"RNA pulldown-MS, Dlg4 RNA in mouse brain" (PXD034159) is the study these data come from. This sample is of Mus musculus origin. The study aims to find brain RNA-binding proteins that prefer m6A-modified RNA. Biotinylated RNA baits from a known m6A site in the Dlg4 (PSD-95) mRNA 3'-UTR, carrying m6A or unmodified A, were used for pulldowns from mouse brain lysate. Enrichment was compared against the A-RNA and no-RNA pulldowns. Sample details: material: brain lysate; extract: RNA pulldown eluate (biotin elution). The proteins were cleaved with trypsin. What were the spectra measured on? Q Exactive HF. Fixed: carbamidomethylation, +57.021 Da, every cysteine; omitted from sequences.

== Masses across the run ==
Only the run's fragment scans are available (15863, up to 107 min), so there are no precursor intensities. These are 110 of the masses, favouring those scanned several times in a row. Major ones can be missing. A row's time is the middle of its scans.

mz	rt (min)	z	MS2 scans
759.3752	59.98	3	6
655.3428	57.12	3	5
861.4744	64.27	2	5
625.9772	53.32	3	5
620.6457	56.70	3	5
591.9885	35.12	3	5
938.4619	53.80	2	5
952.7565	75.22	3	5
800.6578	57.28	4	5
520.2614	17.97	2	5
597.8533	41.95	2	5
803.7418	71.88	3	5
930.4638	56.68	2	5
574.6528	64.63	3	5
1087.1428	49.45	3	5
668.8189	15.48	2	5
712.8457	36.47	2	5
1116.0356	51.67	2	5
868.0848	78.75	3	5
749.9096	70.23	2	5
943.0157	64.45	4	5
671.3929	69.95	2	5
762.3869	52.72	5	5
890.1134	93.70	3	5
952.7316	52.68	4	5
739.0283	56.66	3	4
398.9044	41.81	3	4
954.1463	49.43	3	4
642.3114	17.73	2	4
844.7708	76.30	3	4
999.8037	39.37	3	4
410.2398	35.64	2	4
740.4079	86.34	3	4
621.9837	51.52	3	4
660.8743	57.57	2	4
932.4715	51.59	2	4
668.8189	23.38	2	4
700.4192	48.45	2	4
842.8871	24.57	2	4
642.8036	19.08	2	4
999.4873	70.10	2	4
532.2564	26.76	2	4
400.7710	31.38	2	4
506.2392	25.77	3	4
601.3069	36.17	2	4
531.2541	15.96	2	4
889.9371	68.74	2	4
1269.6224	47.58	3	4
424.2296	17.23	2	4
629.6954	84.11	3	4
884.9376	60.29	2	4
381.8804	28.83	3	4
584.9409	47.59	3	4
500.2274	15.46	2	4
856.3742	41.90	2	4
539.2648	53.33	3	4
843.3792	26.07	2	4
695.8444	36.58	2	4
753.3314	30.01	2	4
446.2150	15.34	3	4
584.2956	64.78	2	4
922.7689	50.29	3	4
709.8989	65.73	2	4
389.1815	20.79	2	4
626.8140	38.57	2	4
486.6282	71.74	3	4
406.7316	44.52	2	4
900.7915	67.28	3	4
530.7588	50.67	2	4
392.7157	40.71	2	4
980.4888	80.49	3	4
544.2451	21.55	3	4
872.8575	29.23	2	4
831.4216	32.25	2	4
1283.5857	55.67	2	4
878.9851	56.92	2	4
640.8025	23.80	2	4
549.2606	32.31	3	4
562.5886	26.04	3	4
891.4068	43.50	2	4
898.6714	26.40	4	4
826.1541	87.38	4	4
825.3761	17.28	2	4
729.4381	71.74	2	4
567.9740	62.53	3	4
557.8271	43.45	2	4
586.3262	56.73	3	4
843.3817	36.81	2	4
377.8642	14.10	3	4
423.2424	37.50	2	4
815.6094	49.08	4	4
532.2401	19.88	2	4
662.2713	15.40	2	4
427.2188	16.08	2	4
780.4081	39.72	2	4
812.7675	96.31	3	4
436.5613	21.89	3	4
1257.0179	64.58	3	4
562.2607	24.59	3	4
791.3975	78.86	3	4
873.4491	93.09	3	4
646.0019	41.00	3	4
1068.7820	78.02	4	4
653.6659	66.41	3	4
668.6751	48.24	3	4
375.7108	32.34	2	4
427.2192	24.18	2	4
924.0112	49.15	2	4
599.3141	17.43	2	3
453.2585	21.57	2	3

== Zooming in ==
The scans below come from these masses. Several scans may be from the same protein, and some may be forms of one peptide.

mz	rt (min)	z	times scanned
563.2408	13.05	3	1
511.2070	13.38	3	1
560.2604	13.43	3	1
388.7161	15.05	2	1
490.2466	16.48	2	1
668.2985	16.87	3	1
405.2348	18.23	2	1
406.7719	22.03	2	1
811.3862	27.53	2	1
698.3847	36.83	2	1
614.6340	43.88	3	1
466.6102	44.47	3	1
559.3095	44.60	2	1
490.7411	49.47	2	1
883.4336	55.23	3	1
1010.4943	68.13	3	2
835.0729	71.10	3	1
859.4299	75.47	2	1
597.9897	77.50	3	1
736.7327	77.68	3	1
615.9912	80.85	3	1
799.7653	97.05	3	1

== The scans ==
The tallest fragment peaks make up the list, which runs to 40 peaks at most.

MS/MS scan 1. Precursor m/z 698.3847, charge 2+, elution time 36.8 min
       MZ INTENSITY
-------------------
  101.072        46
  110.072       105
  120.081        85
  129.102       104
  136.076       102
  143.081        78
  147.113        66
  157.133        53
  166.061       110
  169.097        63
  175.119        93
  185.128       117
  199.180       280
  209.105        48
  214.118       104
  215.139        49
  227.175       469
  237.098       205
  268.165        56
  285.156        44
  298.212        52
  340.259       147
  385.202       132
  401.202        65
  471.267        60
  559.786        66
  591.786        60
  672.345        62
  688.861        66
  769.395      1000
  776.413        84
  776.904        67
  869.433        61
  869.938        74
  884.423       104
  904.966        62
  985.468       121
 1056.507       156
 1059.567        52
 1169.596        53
Suggested sequence: LLLATDPGGSPAQR
Assignment confidence: very strong, 99%
Annotation: immonium Q at 101.072; internal LA-CO at 157.133; internal PA at 169.097; y1 at 175.119; internal LA at 185.128; a2 at 199.180; b2 at 227.175; internal LLA at 298.212; b3 at 340.259; y8(2+) at 385.202; internal LATD at 401.202; y4 at 471.267; y7 at 672.345; y8 at 769.395; y9 at 884.423; y10 at 985.468; y11 at 1056.507; y12 at 1169.596

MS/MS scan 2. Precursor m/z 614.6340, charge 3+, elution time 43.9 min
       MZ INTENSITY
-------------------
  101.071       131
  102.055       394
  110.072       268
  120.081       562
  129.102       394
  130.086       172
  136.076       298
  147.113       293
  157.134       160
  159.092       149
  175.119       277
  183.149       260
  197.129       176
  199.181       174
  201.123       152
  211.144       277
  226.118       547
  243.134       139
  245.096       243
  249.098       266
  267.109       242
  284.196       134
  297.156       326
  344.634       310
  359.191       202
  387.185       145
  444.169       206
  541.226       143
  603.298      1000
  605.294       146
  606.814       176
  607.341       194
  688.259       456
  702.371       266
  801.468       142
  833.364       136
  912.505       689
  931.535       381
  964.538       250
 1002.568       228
Suggested sequence: QEDAPM[Oxidation]IEPLVPEETK
Assignment confidence: strong, 90%
Annotation: a1 at 101.071; immonium E at 102.055; y1-H2O at 129.102; y1-NH3 at 130.086; y1 at 147.113; y3-H2O at 359.191; b4 at 444.169; b5 at 541.226; y5 at 603.298; b6 at 688.259; y6 at 702.371; y8 at 912.505

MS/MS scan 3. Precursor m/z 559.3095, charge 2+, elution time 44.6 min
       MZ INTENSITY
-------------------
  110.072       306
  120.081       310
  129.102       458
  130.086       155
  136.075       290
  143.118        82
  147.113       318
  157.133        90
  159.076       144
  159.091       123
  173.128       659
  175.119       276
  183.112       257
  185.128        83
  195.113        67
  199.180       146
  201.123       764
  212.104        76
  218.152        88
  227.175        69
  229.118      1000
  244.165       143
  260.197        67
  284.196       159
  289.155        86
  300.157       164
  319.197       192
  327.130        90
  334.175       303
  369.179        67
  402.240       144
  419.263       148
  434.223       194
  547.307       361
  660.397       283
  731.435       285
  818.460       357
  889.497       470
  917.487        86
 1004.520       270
Suggested sequence: LDASAILDTAK
Assignment confidence: very strong, 99%
Annotation: y1-H2O at 129.102; y1-NH3 at 130.086; y1 at 147.113; internal AI-CO at 157.133; internal AS at 159.076; internal AI at 185.128; internal IL-CO at 199.180; a2 at 201.123; y2 at 218.152; internal IL at 227.175; b2 at 229.118; b3 at 300.157; y3 at 319.197; b4-H2O at 369.179; y4 at 434.223; y5 at 547.307; y6 at 660.397; y7 at 731.435; y8 at 818.460; y9 at 889.497; y10 at 1004.520

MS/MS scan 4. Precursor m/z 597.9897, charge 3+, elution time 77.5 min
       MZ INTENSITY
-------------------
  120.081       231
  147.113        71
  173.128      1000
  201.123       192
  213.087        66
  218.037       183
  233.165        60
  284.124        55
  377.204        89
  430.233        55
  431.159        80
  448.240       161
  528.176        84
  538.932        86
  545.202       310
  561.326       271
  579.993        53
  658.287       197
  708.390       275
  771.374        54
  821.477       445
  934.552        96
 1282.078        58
Suggested sequence: SIPDAM[Oxidation]NLILFLATEK
Assignment confidence: very strong, 99%
Annotation: immonium F at 120.081; y1 at 147.113; a2 at 173.128; b2 at 201.123; internal PD at 213.087; internal PDA at 284.124; y3 at 377.204; y4-H2O at 430.233; internal PDAM[Oxidation] at 431.159; y4 at 448.240; internal PDAM[Oxidation]N at 545.202; y5 at 561.326; internal PDAM[Oxidation]NL at 658.287; y6 at 708.390; y7 at 821.477; y8 at 934.552

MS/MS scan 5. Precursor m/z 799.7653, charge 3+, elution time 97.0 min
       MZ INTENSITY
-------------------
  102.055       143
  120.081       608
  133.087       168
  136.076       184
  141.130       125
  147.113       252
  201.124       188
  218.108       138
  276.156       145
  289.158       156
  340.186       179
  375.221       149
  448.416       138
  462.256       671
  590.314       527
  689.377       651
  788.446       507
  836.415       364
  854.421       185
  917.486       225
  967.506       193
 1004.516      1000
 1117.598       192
Suggested sequence: EGSPLEGLALLEALSEVVQSVEK
Assignment confidence: very strong, 99%
Annotation: a1 at 102.055; y1 at 147.113; internal LS at 201.124; y2 at 276.156; internal PLE at 340.186; y3 at 375.221; y4 at 462.256; y5 at 590.314; y6 at 689.377; y7 at 788.446; b9-H2O at 836.415; b9 at 854.421; y8 at 917.486; b10 at 967.506; y9 at 1004.516; y10 at 1117.598

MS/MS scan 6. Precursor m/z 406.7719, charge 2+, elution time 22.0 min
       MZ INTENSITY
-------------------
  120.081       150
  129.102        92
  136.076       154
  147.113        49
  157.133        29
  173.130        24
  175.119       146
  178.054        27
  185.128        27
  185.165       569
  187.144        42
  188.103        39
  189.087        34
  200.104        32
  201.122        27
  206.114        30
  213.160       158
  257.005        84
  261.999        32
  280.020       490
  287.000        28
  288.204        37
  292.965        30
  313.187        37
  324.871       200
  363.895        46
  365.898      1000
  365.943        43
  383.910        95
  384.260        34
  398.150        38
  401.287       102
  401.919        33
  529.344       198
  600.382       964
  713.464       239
Suggested sequence: VLAQLLR
Assignment confidence: very strong, 98%
Annotation: internal LA-CO at 157.133; y1 at 175.119; internal LA at 185.128; a2 at 185.165; internal AQ at 200.104; b2 at 213.160; y2 at 288.204; internal LAQ at 313.187; y3-NH3 at 384.260; y3 at 401.287; y4 at 529.344; y5 at 600.382; y6 at 713.464

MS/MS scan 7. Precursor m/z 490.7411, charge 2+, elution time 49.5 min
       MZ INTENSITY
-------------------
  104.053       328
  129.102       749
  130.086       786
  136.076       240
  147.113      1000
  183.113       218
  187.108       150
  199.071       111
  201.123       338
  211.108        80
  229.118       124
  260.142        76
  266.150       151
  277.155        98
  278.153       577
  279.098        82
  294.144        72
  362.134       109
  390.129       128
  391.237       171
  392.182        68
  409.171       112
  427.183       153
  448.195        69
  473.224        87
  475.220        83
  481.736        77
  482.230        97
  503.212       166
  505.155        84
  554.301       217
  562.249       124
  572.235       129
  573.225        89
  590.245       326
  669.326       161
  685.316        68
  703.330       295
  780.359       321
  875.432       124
Suggested sequence: no confident match

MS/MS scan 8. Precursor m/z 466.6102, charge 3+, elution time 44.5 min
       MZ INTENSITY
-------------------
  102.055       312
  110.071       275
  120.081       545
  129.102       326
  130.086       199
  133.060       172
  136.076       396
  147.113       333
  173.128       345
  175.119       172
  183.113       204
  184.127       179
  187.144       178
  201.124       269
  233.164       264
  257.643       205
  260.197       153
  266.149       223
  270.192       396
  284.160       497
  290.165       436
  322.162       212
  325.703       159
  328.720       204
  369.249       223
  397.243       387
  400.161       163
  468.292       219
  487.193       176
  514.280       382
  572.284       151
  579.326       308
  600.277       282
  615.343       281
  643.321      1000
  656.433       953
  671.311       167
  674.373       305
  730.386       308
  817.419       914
Suggested sequence: RLPM[Oxidation]EVPSVILK
Assignment confidence: very strong, 99%
Annotation: immonium E at 102.055; y1-H2O at 129.102; y1-NH3 at 130.086; y1 at 147.113; b3-H2O(2+) at 175.119; b3(2+) at 184.127; y3(2+) at 187.144; b4(2+) at 257.643; y2 at 260.197; internal VPS-H2O at 266.149; b2 at 270.192; internal VPS at 284.160; b5(2+) at 322.162; y6(2+) at 328.720; y7-H2O(2+) at 369.249; internal PSVI at 397.243; b4 at 514.280; b5-CH4SO at 579.326; b5 at 643.321; y6 at 656.433

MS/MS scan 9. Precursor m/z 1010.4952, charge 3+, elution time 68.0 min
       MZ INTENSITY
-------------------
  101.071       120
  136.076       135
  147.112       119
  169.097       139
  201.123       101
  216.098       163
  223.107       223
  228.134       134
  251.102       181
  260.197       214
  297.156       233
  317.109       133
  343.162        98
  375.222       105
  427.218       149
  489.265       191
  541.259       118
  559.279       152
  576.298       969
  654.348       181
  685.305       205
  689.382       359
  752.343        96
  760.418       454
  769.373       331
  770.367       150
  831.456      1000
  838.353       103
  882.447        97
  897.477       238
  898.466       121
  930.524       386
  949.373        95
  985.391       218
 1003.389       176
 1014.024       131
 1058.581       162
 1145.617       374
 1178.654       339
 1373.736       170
Suggested sequence: SYSSSSGSLM[Oxidation]PSLENLDLSQVAAISNDLK
Assignment confidence: very strong, 99%
Annotation: immonium Q at 101.071; immonium Y at 136.076; y1 at 147.112; internal SL at 201.123; internal SQ at 216.098; a2 at 223.107; internal NL at 228.134; b2 at 251.102; y2 at 260.197; internal SND at 317.109; internal NLD at 343.162; y3 at 375.222; internal PSLE at 427.218; y4 at 489.265; internal PSLEN at 541.259; y5 at 576.298; internal PSLENL at 654.348; y6 at 689.382; y7 at 760.418; y8 at 831.456; b9-H2O at 838.353; y9 at 930.524; b10-H2O at 985.391; y19(2+) at 1014.024; y10 at 1058.581; y11 at 1145.617; y13 at 1373.736

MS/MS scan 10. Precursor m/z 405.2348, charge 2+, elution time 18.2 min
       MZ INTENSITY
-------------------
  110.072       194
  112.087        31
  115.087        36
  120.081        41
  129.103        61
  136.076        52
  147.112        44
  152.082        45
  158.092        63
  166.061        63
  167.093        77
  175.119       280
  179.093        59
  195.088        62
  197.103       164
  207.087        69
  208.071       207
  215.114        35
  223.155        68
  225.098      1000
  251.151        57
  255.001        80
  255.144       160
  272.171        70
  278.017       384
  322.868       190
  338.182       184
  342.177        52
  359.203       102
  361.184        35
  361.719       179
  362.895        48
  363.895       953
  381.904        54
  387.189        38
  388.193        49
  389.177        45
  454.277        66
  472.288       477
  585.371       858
Suggested sequence: SHILSPR
Assignment confidence: very strong, 99%
Annotation: immonium H at 110.072; immonium R-NH3 at 112.087; y1-NH3 at 158.092; y1 at 175.119; a2 at 197.103; b2-H2O at 207.087; internal HI-CO at 223.155; b2 at 225.098; internal HI at 251.151; y2-NH3 at 255.144; y2 at 272.171; b3 at 338.182; y3-NH3 at 342.177; y3 at 359.203; y6(2+) at 361.719; y4-H2O at 454.277; y4 at 472.288; y5 at 585.371

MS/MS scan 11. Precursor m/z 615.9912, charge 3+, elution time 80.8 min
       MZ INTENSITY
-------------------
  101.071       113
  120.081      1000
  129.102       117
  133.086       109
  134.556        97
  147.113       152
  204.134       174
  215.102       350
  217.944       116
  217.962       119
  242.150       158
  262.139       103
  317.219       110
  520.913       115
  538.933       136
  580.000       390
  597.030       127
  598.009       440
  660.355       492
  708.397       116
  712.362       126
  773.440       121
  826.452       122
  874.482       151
Suggested sequence: VDLQQQIM[Oxidation]TIVDELGK
Assignment confidence: very strong, 99%
Annotation: immonium Q at 101.071; y1-H2O at 129.102; y1 at 147.113; y2 at 204.134; b2 at 215.102; y3 at 317.219; y6 at 660.355; b6 at 712.362; y7 at 773.440; y8 at 874.482

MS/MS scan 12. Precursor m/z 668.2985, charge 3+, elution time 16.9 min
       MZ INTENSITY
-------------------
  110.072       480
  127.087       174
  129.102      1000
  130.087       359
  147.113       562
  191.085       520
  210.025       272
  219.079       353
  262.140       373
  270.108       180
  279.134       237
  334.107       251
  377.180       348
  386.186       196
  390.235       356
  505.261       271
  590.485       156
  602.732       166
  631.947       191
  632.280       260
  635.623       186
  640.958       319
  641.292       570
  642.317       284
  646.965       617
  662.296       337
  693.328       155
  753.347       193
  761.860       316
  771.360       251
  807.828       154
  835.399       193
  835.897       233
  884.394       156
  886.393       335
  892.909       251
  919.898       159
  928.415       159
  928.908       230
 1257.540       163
Suggested sequence: M[Oxidation]ADFHKEELDEHDKDK
Assignment confidence: very strong, 99%
Annotation: immonium H at 110.072; y1-H2O at 129.102; y1-NH3 at 130.087; y1 at 147.113; a2 at 191.085; b2 at 219.079; y2 at 262.140; b3-CH4SO at 270.108; b3 at 334.107; y6-H2O(2+) at 377.180; y6(2+) at 386.186; y3 at 390.235; y4 at 505.261; y5 at 642.317; precursor-CH4SO(3+) at 646.965; precursor-H2O(3+) at 662.296; y11(2+) at 693.328; y6-H2O at 753.347; y12(2+) at 761.860; y6 at 771.360; y13(2+) at 835.399; y13(2+) 13C at 835.897; y14-NH3(2+) at 884.394; y7 at 886.393; y14(2+) at 892.909

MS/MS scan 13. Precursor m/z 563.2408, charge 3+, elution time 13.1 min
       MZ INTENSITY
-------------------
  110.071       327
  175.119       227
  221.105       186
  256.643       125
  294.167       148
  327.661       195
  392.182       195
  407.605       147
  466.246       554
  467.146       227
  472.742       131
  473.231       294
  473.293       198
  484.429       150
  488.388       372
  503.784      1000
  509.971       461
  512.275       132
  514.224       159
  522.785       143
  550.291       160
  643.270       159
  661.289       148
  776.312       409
Suggested sequence: RHM[Oxidation]VNEEDENQDR
Assignment confidence: very strong, 99%
Annotation: immonium H at 110.071; y1 at 175.119; b3(2+) at 221.105; b2 at 294.167; b5(2+) at 327.661; b6(2+) at 392.182; y5 at 661.289; y6 at 776.312

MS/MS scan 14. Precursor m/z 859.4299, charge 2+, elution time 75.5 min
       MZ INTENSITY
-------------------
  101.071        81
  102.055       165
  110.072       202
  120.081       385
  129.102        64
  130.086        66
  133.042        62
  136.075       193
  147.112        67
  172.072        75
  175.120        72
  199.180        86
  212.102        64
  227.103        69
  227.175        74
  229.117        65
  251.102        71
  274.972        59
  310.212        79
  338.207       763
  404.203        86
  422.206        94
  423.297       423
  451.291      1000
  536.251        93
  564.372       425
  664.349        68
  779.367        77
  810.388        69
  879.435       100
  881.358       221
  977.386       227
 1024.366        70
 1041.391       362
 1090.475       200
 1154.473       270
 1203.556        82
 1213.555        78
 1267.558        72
Suggested sequence: [Gln->pyro-Glu]-QLLLLLCSEENM[Oxidation]QK
Assignment confidence: very strong, 99%
Annotation: immonium Q at 101.071; immonium E at 102.055; y1-H2O at 129.102; y1-NH3 at 130.086; immonium C(cam) at 133.042; y1 at 147.112; internal LL-CO at 199.180; internal LL at 227.175; a3 at 310.212; b3 at 338.207; y3 at 422.206; a4 at 423.297; b4 at 451.291; y4 at 536.251; b5 at 564.372; y7 at 881.358; y8-NH3 at 1024.366; y8 at 1041.391; y9-CH4SO at 1090.475; y9 at 1154.473; y10-CH4SO at 1203.556; y10 at 1267.558

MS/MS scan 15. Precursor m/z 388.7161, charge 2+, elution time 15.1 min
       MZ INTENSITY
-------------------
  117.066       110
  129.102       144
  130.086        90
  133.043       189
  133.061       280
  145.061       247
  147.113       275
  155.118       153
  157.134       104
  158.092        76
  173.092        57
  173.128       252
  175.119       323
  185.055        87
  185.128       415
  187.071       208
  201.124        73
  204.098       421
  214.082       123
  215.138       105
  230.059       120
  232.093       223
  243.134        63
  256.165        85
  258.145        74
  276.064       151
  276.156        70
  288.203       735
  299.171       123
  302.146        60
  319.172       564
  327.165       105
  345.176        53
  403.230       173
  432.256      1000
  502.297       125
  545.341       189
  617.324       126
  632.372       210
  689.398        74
Suggested sequence: SGSIIGSR
Assignment confidence: very strong, 99%
Annotation: a2 at 117.066; b2 at 145.061; y1-NH3 at 158.092; internal SI-CO at 173.128; y1 at 175.119; internal SI at 201.124; a3 at 204.098; b3-H2O at 214.082; b3 at 232.093; internal GSI at 258.145; y3-NH3 at 302.146; y3 at 319.172; b4-H2O at 327.165; b4 at 345.176; y4 at 432.256; y5 at 545.341; y6 at 632.372; y7 at 689.398

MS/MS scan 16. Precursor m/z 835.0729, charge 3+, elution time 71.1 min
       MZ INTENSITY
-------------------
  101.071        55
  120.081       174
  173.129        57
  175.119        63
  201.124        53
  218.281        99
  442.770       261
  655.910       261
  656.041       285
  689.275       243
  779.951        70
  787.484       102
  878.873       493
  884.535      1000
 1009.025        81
Suggested sequence: IPVCIEDECNM[Oxidation]ELPPAALLFR
Assignment confidence: weak, 60%
Annotation: immonium F at 120.081; y1 at 175.119; y8(2+) at 442.770; y7 at 787.484; y8 at 884.535

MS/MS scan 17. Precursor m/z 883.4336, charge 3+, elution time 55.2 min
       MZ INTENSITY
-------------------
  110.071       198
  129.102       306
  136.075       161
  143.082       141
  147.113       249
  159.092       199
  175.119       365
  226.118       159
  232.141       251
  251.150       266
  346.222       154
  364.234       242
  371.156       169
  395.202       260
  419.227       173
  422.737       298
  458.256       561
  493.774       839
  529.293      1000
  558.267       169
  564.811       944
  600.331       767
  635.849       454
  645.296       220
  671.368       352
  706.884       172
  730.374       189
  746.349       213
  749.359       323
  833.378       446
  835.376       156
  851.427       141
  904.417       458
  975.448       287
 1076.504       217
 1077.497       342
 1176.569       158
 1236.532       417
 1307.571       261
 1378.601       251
Suggested sequence: HLLPPSGAAAAAAAAAACTAASTSYYGR
Assignment confidence: very strong, 99%
Annotation: immonium H at 110.071; immonium Y at 136.075; internal AA at 143.082; y1 at 175.119; y2 at 232.141; b2 at 251.150; b3-H2O at 346.222; b3 at 364.234; y3 at 395.202; b9(2+) at 422.737; b10(2+) at 458.256; b11(2+) at 493.774; b12(2+) at 529.293; y4 at 558.267; b13(2+) at 564.811; b14(2+) at 600.331; b15(2+) at 635.849; y5 at 645.296; b16(2+) at 671.368; b17(2+) at 706.884; y6 at 746.349; y7 at 833.378; y8 at 904.417; y9 at 975.448; y10 at 1076.504; y11 at 1236.532; y12 at 1307.571; y13 at 1378.601

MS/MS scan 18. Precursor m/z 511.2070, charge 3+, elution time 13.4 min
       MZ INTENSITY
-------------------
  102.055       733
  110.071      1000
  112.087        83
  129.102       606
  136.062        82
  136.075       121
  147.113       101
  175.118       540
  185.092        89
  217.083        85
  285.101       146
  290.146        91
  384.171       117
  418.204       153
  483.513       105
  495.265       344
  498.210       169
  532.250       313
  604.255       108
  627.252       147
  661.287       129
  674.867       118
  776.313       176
Against scan 13, the neutral mass is about 156.10 Da lighter. Shared peaks include that scan's y1, y5 and y6.
Suggested sequence: HM[Oxidation]VNEEDENQDR
Assignment confidence: very strong, 99%
Annotation: immonium E at 102.055; immonium H at 110.071; immonium R-NH3 at 112.087; y1 at 175.118; b2 at 285.101; y2 at 290.146; b3 at 384.171; y3 at 418.204; b4 at 498.210; y4 at 532.250; b5 at 627.252; y5 at 661.287; y6 at 776.313

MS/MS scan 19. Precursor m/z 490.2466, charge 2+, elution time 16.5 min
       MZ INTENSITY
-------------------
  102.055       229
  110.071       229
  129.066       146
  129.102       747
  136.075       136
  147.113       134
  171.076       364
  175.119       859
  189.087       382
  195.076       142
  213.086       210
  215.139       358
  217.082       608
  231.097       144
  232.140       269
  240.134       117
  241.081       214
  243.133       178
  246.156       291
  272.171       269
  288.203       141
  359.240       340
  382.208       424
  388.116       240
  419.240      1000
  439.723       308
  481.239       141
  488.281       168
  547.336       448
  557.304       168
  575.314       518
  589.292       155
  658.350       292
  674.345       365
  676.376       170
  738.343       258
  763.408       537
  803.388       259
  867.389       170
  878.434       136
Suggested sequence: TDSEKPFR
Assignment confidence: very strong, 99%
Annotation: immonium E at 102.055; y1 at 175.119; a2 at 189.087; b2 at 217.082; y6(2+) at 382.208; y3 at 419.240; y7(2+) at 439.723; precursor-H2O(2+) at 481.239; y4 at 547.336; y5 at 676.376; y6 at 763.408; y7 at 878.434

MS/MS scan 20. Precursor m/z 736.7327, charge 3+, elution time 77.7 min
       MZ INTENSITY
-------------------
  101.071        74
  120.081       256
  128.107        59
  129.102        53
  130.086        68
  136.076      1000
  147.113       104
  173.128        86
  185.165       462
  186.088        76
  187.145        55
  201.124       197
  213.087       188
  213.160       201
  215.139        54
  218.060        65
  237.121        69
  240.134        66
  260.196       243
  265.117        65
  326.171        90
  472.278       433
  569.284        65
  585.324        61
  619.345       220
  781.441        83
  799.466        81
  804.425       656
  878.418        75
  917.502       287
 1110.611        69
Suggested sequence: LVDGSLLTLDTYLGQFPDIK
Assignment confidence: strong, 90%
Annotation: immonium Q at 101.071; immonium F at 120.081; y1-H2O at 129.102; y1-NH3 at 130.086; immonium Y at 136.076; y1 at 147.113; internal SL-CO at 173.128; a2 at 185.165; internal GQ at 186.088; internal LT-CO at 187.145; internal SL at 201.124; internal PD at 213.087; b2 at 213.160; internal LT at 215.139; internal TY-CO at 237.121; y2 at 260.196; internal TY at 265.117; internal PDI at 326.171; y4 at 472.278; b6 at 585.324; y5 at 619.345; b8-H2O at 781.441; b8 at 799.466; y7 at 804.425; y8 at 917.502; b11-H2O at 1110.611

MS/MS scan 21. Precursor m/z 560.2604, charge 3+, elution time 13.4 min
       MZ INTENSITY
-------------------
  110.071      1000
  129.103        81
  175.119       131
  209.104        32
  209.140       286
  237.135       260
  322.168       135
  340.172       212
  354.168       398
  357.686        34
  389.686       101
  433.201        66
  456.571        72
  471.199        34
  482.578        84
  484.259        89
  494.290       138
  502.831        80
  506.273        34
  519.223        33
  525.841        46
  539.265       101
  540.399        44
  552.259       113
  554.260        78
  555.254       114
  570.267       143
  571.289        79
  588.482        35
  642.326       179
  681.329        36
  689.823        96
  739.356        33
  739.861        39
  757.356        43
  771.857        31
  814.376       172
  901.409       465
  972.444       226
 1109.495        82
Suggested sequence: HVM[Oxidation]SVHASGDASHTAR
Assignment confidence: very strong, 99%
Annotation: immonium H at 110.071; y1 at 175.119; internal HA at 209.104; a2 at 209.140; b2 at 237.135; b6(2+) at 354.168; b7(2+) at 389.686; b8(2+) at 433.201; b4 at 471.199; y4 at 484.259; b5-CH4SO at 506.273; b10(2+) at 519.223; b5-H2O at 552.259; precursor-H2O(3+) at 554.260; y11(2+) at 555.254; b5 at 570.267; y5 at 571.289; y6 at 642.326; y7-H2O at 739.356; y7 at 757.356; y8 at 814.376; y9 at 901.409; y10 at 972.444; y11 at 1109.495

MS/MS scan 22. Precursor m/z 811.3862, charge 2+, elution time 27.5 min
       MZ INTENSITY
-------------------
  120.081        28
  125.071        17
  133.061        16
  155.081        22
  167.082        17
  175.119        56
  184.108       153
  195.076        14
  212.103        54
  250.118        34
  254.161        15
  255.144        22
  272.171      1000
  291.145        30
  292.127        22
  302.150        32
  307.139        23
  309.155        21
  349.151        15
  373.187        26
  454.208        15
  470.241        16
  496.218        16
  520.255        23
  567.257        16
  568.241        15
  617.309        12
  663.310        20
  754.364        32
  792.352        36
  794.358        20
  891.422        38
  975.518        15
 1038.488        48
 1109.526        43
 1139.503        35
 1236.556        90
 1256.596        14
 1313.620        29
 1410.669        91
Suggested sequence: NPPGFAFVEFEDPR
Assignment confidence: very strong, 99%
Annotation: immonium F at 120.081; internal PG at 155.081; y1 at 175.119; a2 at 184.108; b2-NH3 at 195.076; b2 at 212.103; y2-H2O at 254.161; y2-NH3 at 255.144; y2 at 272.171; b3-H2O at 291.145; b3-NH3 at 292.127; internal PGF at 302.150; b3 at 309.155; b4-NH3 at 349.151; internal PGFA at 373.187; internal PPGFA at 470.241; b5-NH3 at 496.218; internal PGFAF at 520.255; b6-NH3 at 567.257; internal PPGFAF at 617.309; y5 at 663.310; y13(2+) at 754.364; y6 at 792.352; y7 at 891.422; y8 at 1038.488; y9 at 1109.526; y10 at 1256.596; y11 at 1313.620; y12 at 1410.669

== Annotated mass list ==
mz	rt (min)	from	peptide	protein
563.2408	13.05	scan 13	RHM[Oxidation]VNEEDENQDR	Nexn
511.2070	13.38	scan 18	HM[Oxidation]VNEEDENQDR	Nexn
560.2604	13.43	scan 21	HVM[Oxidation]SVHASGDASHTAR	Epb41l3
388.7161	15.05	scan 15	SGSIIGSR	Srsf7
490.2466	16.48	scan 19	TDSEKPFR	Thrap3
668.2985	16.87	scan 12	M[Oxidation]ADFHKEELDEHDKDK	Thrap3
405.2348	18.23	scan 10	SHILSPR	Ppp1r9a
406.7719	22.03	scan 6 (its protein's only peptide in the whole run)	VLAQLLR	Pcsk1n (rests on one peptide)
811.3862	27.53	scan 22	NPPGFAFVEFEDPR	Srsf7 (or a close relative)
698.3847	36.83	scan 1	LLLATDPGGSPAQR	Atat1
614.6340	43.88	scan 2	QEDAPM[Oxidation]IEPLVPEETK	Epb41l3
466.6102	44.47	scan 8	RLPM[Oxidation]EVPSVILK	Fam120c
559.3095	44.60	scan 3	LDASAILDTAK	Lrpprc
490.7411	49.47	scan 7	unassigned	-
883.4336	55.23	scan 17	HLLPPSGAAAAAAAAAACTAASTSYYGR	Rbm4
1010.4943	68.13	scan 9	SYSSSSGSLM[Oxidation]PSLENLDLSQVAAISNDLK	Nefl
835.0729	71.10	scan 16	IPVCIEDECNM[Oxidation]ELPPAALLFR (uncertain)	Fam120c, if the peptide is right
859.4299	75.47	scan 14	[Gln->pyro-Glu]-QLLLLLCSEENM[Oxidation]QK	Lrpprc
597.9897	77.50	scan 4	SIPDAM[Oxidation]NLILFLATEK	Lrpprc
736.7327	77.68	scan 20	LVDGSLLTLDTYLGQFPDIK	Amph
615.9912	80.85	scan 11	VDLQQQIM[Oxidation]TIVDELGK	Atat1
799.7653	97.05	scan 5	EGSPLEGLALLEALSEVVQSVEK	Elp1

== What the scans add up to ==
- Scans 1 and 11: 2 peptides of Alpha-tubulin N-acetyltransferase 1 (Atat1, Q8K341). These scans cover residues 37-52 and 306-319 of its 421 residues.
- Scans 2 and 21: 2 peptides of Band 4.1-like protein 3 (Epb41l3, Q9WV92). These scans cover residues 609-624 and 701-716 of its 929 residues.
- Scans 3, 4 and 14: 3 peptides of Leucine-rich PPR motif-containing protein, mitochondrial (Lrpprc, Q6PB66). These scans cover residues 333-348, 683-696 and 739-749 of its 1392 residues.
- Scans 12 and 19: 2 peptides of Thyroid hormone receptor-associated protein 3 (Thrap3, Q569Z6). These scans cover residues 394-401 and 419-434 of its 951 residues.
- Scans 13 and 18: 2 peptides of Nexilin (Nexn, Q7TPW1). These scans cover residues 217-229 of its 607 residues.
- Scans 15 and 22: 2 peptides of Serine/arginine-rich splicing factor 7 (Srsf7, Q8BL97). These scans cover residues 74-87 and 210-217 of its 267 residues. 1 of the peptides could also come from a close relative.